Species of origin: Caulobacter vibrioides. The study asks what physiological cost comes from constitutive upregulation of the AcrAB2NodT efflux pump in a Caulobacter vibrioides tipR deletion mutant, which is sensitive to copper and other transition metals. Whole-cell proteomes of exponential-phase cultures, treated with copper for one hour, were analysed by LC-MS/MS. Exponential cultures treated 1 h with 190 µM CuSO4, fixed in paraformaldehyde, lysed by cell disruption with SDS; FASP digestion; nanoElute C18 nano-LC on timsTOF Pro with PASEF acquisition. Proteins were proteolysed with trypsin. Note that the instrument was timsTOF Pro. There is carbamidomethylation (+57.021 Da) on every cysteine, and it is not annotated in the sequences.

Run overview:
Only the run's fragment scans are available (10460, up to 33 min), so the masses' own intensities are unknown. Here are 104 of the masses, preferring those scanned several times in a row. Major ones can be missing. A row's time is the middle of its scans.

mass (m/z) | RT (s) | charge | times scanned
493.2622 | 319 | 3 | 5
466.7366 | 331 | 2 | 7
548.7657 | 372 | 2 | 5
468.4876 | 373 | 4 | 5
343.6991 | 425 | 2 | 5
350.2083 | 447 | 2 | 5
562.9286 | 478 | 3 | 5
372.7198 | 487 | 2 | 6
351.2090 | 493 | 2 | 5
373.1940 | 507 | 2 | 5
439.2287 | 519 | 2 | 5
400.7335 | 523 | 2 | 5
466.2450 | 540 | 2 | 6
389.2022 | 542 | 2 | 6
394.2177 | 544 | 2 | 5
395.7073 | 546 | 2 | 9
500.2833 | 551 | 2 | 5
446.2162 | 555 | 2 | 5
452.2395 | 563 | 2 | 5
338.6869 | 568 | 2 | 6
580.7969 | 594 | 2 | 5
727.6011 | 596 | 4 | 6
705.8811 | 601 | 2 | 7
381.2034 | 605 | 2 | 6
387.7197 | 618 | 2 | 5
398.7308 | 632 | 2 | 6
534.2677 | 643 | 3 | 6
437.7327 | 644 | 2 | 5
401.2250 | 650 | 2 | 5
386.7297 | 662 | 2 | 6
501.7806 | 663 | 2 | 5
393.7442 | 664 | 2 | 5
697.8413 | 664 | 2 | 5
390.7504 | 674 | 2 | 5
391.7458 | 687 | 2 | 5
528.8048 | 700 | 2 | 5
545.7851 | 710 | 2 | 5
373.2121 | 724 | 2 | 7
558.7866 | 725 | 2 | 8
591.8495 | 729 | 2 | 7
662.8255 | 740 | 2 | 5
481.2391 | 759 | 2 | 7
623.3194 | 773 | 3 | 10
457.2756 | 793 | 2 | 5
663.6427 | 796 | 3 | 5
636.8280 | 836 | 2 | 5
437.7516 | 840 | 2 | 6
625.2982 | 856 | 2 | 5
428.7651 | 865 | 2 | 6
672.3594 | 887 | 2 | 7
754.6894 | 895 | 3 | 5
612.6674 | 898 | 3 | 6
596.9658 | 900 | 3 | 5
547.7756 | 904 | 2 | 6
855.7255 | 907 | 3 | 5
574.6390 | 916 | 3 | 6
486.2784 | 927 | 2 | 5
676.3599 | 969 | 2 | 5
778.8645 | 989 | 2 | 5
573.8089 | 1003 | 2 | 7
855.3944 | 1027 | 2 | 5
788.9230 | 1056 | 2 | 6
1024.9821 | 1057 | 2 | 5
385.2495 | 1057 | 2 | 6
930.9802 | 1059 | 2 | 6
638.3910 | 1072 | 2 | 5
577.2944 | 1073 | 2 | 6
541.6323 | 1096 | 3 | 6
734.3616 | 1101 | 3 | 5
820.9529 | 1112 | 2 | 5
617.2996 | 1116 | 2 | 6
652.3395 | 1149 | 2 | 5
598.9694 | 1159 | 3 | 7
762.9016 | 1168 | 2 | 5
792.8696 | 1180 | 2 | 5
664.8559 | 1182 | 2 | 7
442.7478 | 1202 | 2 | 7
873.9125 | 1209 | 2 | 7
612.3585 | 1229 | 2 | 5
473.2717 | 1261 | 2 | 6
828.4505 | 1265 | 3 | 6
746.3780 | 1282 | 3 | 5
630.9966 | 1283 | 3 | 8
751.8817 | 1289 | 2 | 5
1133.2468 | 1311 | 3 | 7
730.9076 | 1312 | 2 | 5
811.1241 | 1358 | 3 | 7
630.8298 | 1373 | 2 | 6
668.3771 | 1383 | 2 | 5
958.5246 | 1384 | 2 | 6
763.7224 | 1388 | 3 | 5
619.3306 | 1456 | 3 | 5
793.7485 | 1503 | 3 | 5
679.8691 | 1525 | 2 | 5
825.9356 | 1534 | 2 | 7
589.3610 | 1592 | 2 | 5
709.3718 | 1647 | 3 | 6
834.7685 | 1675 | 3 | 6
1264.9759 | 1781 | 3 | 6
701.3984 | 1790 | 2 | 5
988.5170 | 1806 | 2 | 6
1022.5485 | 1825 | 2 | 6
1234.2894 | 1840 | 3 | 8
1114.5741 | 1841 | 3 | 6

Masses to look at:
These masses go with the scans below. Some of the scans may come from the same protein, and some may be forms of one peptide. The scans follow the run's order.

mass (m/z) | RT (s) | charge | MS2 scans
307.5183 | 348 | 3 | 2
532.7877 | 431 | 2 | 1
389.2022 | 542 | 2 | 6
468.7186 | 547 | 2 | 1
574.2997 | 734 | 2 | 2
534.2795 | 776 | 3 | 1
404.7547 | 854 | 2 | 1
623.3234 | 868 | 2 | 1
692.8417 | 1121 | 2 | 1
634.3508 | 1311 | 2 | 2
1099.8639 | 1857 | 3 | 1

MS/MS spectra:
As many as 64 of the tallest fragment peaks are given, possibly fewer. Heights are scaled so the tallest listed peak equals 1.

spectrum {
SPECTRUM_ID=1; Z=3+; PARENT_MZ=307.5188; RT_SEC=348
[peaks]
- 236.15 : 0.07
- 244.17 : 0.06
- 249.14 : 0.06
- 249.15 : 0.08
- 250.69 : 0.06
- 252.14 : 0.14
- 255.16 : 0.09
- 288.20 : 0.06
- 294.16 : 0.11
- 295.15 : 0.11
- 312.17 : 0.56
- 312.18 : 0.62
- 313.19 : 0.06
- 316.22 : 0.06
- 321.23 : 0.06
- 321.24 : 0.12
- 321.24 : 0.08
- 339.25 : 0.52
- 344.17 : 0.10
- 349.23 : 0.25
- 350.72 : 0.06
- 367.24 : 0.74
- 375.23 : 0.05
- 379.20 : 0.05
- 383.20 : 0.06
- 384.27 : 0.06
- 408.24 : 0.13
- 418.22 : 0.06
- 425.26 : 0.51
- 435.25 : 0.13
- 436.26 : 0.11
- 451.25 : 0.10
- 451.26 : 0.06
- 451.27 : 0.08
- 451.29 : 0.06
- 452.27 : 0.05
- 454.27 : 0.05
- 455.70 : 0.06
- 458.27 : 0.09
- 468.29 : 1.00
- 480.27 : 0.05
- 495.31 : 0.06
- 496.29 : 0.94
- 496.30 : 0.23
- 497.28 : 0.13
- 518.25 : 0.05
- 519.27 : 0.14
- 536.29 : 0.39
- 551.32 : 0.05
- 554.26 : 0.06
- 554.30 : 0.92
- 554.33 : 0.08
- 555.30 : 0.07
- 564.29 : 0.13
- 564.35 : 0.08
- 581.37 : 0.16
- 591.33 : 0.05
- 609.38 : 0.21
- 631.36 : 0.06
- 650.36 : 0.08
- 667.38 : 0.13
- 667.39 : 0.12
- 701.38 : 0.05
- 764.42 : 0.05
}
Fragment matches: 312.18 y2, 425.26 y3, 554.30 y4, 667.39 y5, 367.24 b3, 496.29 b4, 609.38 b5, 295.15 y2-NH3, 408.24 y3-NH3, 536.29 y4-H2O, 650.36 y5-NH3, 236.15 b2-H2O, 349.23 b3-H2O, 339.25 a3, 468.29 a4, 581.37 a5
What it could be:
1) RPIEIHR (prob. 98%)
Source protein: Uncharacterized protein (CCNA_01480, A0A0H3C815)

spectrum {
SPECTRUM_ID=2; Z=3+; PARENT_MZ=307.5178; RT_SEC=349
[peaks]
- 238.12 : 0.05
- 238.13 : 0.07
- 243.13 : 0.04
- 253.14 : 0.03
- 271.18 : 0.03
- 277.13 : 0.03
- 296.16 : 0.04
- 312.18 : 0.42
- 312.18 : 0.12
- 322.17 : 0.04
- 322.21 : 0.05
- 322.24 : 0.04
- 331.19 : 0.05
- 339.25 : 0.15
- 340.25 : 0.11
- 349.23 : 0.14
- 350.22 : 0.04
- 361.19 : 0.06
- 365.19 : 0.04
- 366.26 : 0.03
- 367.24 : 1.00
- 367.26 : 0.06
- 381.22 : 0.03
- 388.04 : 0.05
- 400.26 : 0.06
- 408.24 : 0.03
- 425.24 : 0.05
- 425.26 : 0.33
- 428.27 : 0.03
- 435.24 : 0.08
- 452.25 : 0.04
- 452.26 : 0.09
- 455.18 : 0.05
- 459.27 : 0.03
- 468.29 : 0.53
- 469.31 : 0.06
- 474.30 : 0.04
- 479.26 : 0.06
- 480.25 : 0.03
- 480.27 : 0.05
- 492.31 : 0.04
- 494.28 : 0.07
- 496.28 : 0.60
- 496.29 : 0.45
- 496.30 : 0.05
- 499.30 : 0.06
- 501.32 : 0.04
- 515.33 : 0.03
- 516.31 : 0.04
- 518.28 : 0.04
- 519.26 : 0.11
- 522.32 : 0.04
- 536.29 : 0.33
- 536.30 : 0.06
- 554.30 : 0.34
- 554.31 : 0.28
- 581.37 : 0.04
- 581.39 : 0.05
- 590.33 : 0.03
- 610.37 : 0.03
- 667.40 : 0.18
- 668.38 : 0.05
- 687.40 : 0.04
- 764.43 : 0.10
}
The same precursor as scan 1 and at about the same time. Shared peaks include scan 1's b3, b4, y2, y3, y4 and y5.
Fragment matches: 312.18 y2, 425.26 y3, 554.31 y4, 667.40 y5, 764.43 y6, 367.24 b3, 496.29 b4, 536.29 y4-H2O, 349.23 b3-H2O, 350.22 b3-NH3, 479.26 b4-NH3, 339.25 a3, 468.29 a4, 243.13 IE internal, 590.33 PIEIH internal
What it could be:
1) RPIEIHR (prob. 99%)
Source protein: Uncharacterized protein (CCNA_01480, A0A0H3C815)

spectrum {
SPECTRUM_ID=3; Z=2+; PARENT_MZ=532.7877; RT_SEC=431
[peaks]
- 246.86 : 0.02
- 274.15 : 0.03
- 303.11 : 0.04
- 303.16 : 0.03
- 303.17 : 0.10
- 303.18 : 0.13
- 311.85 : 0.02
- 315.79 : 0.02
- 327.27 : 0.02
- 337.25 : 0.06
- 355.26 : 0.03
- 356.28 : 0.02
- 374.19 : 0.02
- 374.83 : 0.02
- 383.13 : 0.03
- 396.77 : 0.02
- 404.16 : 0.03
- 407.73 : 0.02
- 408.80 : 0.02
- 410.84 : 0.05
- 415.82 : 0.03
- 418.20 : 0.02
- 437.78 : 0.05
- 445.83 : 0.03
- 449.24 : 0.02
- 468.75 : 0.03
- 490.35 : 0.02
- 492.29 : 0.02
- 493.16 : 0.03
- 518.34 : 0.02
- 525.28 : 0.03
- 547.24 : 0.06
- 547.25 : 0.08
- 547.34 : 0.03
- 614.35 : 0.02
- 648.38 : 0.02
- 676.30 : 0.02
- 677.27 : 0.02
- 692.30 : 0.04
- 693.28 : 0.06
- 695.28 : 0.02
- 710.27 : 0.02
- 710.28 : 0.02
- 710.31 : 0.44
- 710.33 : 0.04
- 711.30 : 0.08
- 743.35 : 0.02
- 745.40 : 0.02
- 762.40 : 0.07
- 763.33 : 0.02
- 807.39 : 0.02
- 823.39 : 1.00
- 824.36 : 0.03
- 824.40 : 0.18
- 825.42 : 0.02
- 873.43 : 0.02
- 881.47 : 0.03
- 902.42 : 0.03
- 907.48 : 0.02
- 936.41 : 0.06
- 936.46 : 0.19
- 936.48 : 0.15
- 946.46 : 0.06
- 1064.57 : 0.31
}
Fragment matches: 303.18 y2, 418.20 y3, 547.25 y4, 710.31 y5, 823.39 y6, 936.48 y7, 468.75 y7 2+, 355.26 b3, 518.34 b4, 762.40 b6, 692.30 y5-H2O, 693.28 y5-NH3, 337.25 b3-H2O, 873.43 b7-NH3, 327.27 a3, 1064.57 parent
What it could be:
1) KIIYEDQR (prob. 99%)
Source protein: Uncharacterized protein (CCNA_01480, A0A0H3C815)

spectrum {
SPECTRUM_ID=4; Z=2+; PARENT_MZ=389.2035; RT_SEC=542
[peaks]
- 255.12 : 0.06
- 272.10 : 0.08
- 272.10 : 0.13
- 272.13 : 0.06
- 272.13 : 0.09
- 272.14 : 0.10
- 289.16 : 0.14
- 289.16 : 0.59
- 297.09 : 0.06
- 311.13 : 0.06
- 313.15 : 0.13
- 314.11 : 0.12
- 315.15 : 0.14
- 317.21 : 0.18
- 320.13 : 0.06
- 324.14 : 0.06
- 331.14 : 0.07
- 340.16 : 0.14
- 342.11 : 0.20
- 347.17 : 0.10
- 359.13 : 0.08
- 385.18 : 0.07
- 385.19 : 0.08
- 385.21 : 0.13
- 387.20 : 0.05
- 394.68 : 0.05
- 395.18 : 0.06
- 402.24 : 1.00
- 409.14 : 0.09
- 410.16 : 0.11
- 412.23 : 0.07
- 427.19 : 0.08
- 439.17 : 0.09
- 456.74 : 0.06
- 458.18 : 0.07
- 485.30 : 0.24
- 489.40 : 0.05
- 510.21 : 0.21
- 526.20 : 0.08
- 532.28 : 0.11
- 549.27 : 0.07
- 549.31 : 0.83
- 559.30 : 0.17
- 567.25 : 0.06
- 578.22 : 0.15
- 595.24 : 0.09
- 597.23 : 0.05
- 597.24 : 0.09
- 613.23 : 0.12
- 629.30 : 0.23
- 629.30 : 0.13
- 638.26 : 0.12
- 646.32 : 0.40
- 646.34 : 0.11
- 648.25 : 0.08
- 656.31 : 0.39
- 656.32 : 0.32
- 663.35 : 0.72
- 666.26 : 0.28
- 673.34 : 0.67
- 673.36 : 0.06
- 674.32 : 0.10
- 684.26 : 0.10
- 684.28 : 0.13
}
Fragment matches: none
What it could be: no peptide assigned

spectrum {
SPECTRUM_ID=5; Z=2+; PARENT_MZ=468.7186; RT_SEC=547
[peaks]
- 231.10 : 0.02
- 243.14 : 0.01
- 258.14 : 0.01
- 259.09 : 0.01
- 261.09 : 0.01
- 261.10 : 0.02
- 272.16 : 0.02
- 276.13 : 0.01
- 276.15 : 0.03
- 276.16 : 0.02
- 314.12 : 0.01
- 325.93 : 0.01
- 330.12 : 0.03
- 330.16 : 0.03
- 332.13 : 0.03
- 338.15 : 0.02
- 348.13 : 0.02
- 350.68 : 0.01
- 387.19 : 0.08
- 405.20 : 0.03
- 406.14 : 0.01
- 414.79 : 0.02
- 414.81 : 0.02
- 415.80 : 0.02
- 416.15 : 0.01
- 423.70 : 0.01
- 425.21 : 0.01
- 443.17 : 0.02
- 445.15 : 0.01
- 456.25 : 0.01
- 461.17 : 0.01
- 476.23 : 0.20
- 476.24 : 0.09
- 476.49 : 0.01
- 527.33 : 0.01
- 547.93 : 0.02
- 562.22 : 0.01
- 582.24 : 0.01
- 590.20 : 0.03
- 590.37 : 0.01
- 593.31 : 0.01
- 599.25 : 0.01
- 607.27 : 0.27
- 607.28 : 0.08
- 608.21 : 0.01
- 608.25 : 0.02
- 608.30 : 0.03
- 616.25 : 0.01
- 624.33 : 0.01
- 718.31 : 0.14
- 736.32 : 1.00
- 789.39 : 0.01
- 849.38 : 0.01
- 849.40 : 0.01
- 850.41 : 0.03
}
Fragment matches: 276.15 y2, 405.20 y3, 476.24 y4, 607.28 y5, 736.32 y6, 849.40 y7, 425.21 y7 2+, 330.16 b3, 387.19 y3-H2O, 718.31 y6-H2O, 461.17 EMAE internal
What it could be:
1) SLEMAEEK (prob. 99%)
Source protein: 30S ribosomal protein S1 (CCNA_03702, A0A0H3CCW5)

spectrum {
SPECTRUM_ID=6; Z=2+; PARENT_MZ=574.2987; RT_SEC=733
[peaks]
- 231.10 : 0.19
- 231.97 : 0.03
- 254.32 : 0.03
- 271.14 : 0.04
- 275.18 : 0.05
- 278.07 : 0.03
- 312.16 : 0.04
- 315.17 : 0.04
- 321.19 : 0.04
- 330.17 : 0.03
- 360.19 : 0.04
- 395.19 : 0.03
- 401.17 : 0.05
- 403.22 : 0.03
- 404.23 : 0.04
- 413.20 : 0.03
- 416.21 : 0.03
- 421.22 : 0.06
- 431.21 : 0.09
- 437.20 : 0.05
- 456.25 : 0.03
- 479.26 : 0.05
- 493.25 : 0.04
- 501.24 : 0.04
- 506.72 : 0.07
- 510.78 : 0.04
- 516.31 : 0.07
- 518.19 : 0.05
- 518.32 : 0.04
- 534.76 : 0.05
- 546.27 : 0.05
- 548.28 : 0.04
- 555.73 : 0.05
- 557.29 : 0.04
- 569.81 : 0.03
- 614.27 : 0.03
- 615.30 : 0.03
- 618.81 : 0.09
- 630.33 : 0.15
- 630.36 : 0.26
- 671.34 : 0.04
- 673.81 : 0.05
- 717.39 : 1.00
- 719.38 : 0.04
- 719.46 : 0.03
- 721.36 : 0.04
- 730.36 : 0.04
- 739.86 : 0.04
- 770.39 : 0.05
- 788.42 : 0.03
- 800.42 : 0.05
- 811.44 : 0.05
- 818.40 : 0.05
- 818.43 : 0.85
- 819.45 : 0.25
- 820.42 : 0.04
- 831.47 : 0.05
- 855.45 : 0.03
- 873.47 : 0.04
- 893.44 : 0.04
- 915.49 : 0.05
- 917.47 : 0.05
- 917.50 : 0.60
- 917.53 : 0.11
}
Fragment matches: 516.31 y4, 630.36 y6, 717.39 y7, 818.43 y8, 917.50 y9, 231.10 b2, 330.17 b3, 431.21 b4, 800.42 y8-H2O, 312.16 b3-H2O, 413.20 b4-H2O, 614.27 b7-H2O, 315.17 SGGI internal
What it could be:
1) TEVTSGGIEVR (prob. 99%)
Source protein: 30S ribosomal protein S1 (CCNA_03702, A0A0H3CCW5)

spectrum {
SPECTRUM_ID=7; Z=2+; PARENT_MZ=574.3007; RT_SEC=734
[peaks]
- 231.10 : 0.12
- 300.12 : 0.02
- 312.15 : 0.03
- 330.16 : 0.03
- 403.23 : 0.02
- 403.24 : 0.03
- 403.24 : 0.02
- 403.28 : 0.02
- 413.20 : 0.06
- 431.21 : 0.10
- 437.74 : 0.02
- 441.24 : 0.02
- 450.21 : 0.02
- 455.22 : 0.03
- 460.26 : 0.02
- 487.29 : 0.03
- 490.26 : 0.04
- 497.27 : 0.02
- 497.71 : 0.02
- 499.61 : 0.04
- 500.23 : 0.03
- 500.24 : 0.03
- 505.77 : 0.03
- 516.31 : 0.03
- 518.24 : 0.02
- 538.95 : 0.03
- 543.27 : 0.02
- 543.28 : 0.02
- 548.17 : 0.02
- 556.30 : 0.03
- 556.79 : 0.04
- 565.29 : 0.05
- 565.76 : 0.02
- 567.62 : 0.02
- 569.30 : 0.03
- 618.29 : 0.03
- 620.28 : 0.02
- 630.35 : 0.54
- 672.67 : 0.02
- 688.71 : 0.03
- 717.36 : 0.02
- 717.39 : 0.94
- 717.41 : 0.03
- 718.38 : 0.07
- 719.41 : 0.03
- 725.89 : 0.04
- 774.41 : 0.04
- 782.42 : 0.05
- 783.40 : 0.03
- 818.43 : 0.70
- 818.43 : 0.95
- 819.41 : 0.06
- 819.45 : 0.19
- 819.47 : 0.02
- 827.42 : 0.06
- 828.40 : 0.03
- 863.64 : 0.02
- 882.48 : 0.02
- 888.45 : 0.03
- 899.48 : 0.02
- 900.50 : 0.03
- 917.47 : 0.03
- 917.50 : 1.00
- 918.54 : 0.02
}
Same precursor as scan 6 and at about the same time. Shared peaks include scan 6's b2, b3, b4, y4, y6, y7, y8 and y9.
Fragment matches: 403.23 y3, 516.31 y4, 630.35 y6, 717.39 y7, 818.43 y8, 917.50 y9, 231.10 b2, 330.16 b3, 431.21 b4, 518.24 b5, 899.48 y9-H2O, 413.20 b4-H2O, 500.23 b5-H2O, 565.29 parent-H2O 2+
What it could be:
1) TEVTSGGIEVR (prob. 99%)
Source protein: 30S ribosomal protein S1 (CCNA_03702, A0A0H3CCW5)

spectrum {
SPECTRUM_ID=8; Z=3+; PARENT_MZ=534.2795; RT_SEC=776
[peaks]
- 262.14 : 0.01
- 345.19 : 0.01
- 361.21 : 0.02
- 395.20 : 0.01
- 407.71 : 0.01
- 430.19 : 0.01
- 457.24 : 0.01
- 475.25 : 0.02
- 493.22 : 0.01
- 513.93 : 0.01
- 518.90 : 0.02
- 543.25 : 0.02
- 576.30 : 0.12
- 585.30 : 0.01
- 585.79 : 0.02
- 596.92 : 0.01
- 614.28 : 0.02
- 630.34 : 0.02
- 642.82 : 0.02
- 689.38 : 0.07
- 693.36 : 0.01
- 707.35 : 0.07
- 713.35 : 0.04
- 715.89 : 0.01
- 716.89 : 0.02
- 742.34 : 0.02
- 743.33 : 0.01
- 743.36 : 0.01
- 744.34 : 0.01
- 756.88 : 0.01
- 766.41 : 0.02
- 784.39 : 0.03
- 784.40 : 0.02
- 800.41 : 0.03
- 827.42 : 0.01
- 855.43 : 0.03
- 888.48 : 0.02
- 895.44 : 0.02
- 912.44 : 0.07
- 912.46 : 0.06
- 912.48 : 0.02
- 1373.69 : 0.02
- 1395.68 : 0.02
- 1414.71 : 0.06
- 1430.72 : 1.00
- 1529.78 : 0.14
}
Fragment matches: 262.14 y2, 361.21 y3, 475.25 y4, 576.30 y5, 689.38 y6, 345.19 y6 2+, 888.48 y8, 1373.69 y12, 1430.72 y13, 1529.78 y14, 713.35 b7, 784.40 b8, 912.46 b9, 457.24 y4-H2O, 800.41 y7-NH3, 707.35 y13-NH3 2+, 756.88 y14-NH3 2+, 895.44 b9-NH3, 430.19 TNVD internal
What it could be:
1) AVGDRVDAQITNVDK (prob. 99%)
Source protein: 30S ribosomal protein S1 (CCNA_03702, A0A0H3CCW5)

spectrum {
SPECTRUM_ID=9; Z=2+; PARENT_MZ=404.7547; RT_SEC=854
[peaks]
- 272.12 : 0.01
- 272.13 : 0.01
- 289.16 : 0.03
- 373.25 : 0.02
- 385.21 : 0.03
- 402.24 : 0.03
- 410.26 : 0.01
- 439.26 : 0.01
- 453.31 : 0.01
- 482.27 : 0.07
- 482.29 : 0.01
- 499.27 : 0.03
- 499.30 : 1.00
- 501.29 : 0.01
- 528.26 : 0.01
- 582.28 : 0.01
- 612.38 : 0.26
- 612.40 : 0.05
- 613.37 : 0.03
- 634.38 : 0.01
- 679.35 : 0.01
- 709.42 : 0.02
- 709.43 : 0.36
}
Fragment matches: 289.16 y2, 402.24 y3, 499.30 y4, 612.38 y5, 709.43 y6, 634.38 b6, 385.21 y3-NH3, 482.27 y4-NH3
What it could be:
1) VPIPINR (prob. 99%)
Source protein: UDP-galactopyranose mutase (CCNA_00465, A0A0H3C4Q9)

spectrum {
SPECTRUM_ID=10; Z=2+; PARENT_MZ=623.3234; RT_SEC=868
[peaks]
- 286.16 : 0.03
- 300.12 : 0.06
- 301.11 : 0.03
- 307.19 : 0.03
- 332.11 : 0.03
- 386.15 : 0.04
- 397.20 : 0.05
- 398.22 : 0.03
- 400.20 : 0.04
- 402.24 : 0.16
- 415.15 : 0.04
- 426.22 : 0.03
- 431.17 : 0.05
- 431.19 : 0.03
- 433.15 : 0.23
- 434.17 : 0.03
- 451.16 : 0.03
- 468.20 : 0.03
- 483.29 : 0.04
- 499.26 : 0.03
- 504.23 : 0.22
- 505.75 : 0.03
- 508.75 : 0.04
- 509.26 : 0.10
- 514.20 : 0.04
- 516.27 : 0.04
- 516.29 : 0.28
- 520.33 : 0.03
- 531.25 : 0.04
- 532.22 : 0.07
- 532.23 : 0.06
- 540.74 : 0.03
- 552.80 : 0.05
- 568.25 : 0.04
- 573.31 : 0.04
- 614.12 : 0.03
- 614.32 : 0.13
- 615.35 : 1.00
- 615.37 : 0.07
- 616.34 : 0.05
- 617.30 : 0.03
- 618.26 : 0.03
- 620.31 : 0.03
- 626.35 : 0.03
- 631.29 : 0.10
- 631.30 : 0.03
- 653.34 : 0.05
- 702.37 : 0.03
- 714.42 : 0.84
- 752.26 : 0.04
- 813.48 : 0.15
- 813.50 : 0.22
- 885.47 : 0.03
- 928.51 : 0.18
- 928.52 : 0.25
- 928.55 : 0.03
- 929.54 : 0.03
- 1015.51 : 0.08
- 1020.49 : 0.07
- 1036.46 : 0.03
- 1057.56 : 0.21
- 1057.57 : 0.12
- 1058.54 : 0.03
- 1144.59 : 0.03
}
Fragment matches: 402.24 y4, 516.29 y5, 615.35 y6, 714.42 y7, 813.50 y8, 928.52 y9, 1057.57 y10, 1144.59 y11, 433.15 b4, 532.23 b5, 631.29 b6, 499.26 y5-NH3, 300.12 b3-H2O, 415.15 b4-H2O, 504.23 a5, 614.32 parent-H2O 2+
What it could be:
1) TSEDVVVNAVGR (prob. 99%)
Source protein: UDP-galactopyranose mutase (CCNA_00465, A0A0H3C4Q9)

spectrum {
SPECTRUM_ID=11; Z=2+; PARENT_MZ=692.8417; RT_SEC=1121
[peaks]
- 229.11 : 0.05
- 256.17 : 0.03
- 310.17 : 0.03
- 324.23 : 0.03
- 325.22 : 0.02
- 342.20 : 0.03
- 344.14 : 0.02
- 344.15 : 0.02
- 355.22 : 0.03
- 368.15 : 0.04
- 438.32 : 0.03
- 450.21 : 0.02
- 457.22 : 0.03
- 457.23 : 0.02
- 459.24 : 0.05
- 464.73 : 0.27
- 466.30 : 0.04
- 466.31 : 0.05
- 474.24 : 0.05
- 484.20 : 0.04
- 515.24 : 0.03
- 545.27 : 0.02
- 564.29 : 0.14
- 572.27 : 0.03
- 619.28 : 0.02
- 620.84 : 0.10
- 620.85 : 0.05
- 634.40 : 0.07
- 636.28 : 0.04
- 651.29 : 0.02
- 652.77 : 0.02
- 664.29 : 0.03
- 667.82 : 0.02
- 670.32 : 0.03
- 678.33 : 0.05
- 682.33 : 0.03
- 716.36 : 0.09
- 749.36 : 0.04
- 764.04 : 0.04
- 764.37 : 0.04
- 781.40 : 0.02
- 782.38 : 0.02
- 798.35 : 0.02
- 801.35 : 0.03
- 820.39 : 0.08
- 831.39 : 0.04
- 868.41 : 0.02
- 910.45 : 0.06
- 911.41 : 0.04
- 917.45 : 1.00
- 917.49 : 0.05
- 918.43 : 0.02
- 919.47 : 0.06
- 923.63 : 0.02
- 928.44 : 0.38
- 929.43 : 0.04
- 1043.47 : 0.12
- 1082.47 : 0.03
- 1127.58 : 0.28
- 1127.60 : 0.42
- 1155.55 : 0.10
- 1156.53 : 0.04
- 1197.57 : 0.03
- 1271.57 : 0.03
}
Fragment matches: 474.24 y5, 716.36 y7, 831.39 y8, 928.44 y9, 464.73 y9 2+, 1043.47 y10, 1156.53 y11, 1271.57 y12, 636.28 y12 2+, 229.11 b2, 342.20 b3, 457.23 b4, 782.38 b7, 1082.47 b10, 457.22 y5-NH3, 910.45 y9-H2O, 911.41 y9-NH3, 651.29 b6-H2O, 764.37 b7-H2O, 344.14 DLD internal
What it could be:
1) IDLDPDIENGAGR (prob. 90%)
Source protein: Uncharacterized protein (CCNA_01480, A0A0H3C815)
Likely co-fragmented peptide: AALPIPAATTEAEK, 2+, precursor 691.88. Ions: 466.30 b5, 749.36 y7, 820.39 y8, 917.45 y9, 1127.58 y11

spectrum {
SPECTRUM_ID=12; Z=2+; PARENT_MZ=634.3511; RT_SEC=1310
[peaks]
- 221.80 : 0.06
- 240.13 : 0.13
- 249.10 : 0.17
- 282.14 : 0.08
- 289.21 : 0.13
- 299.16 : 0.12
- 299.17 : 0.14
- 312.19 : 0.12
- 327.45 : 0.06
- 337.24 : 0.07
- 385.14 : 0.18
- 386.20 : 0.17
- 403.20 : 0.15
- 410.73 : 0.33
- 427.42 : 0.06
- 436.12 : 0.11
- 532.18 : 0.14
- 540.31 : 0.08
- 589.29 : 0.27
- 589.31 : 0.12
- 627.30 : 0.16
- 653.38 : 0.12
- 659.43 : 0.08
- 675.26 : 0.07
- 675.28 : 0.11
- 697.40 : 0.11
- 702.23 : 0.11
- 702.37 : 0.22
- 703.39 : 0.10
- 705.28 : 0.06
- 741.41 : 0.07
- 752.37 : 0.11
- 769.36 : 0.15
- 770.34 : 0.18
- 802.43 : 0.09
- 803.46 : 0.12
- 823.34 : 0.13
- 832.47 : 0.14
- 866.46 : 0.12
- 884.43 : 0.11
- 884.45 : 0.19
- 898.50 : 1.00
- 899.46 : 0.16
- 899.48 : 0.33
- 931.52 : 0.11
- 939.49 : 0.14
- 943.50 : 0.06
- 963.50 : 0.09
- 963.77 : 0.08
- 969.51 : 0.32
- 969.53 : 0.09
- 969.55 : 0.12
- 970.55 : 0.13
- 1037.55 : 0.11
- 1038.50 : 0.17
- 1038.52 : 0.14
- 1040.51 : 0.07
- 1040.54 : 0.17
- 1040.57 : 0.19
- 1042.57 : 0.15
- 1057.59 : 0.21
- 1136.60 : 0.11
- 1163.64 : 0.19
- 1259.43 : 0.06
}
Fragment matches: 589.29 y5, 702.37 y6, 898.50 y8, 969.53 y9, 1040.57 y10, 299.17 b3, 386.20 y3-NH3, 282.14 b3-NH3, 240.13 AAP internal
What it could be:
1) NLAAPVLEGDLR (prob. 90%)
Source protein: ABC-2 type transporter transmembrane domain-containing protein (B7Z12_02800, A0A258DEL2)

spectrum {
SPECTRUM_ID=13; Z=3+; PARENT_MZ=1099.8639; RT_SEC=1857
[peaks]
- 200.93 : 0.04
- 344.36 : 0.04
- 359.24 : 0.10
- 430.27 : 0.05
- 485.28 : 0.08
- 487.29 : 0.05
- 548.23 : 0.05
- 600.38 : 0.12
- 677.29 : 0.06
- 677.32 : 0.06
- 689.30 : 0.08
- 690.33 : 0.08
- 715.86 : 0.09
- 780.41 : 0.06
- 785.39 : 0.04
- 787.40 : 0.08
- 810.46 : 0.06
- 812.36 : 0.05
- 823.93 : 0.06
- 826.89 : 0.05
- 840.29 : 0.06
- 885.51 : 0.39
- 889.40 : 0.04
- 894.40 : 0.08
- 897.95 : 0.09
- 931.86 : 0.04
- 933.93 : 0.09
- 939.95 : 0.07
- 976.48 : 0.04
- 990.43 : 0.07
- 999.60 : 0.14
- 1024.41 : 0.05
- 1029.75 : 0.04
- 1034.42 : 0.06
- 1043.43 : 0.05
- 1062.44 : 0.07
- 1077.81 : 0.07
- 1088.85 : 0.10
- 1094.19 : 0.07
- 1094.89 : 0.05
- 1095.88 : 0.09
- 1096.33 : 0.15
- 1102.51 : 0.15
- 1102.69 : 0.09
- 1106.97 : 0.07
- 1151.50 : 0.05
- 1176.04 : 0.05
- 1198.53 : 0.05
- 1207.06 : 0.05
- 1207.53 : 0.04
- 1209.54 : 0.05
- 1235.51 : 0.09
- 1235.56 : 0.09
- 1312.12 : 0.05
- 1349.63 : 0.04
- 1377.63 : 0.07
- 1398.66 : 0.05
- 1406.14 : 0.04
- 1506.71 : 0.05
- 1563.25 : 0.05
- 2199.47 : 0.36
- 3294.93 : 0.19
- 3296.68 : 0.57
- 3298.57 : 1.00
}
Fragment matches: 359.24 y3, 430.27 y4, 487.29 y5, 600.38 y6, 885.51 y9, 823.93 y18 2+, 548.23 b5, 677.29 b6, 1106.97 b21 2+, 1207.06 b23 2+, 1235.56 b24 2+, 1349.63 b26 2+, 1406.14 b27 2+, 889.40 b16-H2O 2+, 990.43 b18-H2O 2+, 1034.42 b19-NH3 2+, 1062.44 b20-H2O 2+, 1198.53 b23-NH3 2+, 1094.19 parent-NH3 3+
What it could be:
1) SLEM[Oxidation]AEEKEAIEQFGSSDSGASLGDILGAALR (prob. 90%)
Source protein: 30S ribosomal protein S1 (CCNA_03702, A0A0H3CCW5)

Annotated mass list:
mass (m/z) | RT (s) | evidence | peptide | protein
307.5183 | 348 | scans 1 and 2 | RPIEIHR | Uncharacterized protein (A0A0H3C815)
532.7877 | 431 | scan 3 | KIIYEDQR | Uncharacterized protein (A0A0H3C815)
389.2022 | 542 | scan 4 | unassigned | -
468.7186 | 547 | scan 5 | SLEMAEEK | 30S ribosomal protein S1 (A0A0H3CCW5)
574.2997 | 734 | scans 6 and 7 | TEVTSGGIEVR | 30S ribosomal protein S1 (A0A0H3CCW5)
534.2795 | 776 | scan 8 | AVGDRVDAQITNVDK | 30S ribosomal protein S1 (A0A0H3CCW5)
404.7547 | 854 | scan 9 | VPIPINR | UDP-galactopyranose mutase (A0A0H3C4Q9)
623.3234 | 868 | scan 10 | TSEDVVVNAVGR | UDP-galactopyranose mutase (A0A0H3C4Q9)
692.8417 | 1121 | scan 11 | IDLDPDIENGAGR | Uncharacterized protein (A0A0H3C815)
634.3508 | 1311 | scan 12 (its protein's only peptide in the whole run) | NLAAPVLEGDLR | ABC-2 type transporter transmembrane domain-containing protein (A0A258DEL2) (rests on one peptide)
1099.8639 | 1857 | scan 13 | SLEM[Oxidation]AEEKEAIEQFGSSDSGASLGDILGAALR | 30S ribosomal protein S1 (A0A0H3CCW5)

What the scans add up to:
- Scans 1, 2, 3 and 11: 3 peptides of Uncharacterized protein (CCNA_01480, A0A0H3C815). These scans cover residues 62-68, 96-103 and 121-133 of its 135 residues.
- Scans 5, 6, 7, 8 and 13: 4 peptides of 30S ribosomal protein S1 (CCNA_03702, A0A0H3CCW5). These scans cover residues 467-477, 507-521 and 532-563 of its 569 residues.
- Scans 9 and 10: 2 peptides of UDP-galactopyranose mutase (CCNA_00465, A0A0H3C4Q9). These scans cover residues 98-104 and 137-148 of its 370 residues.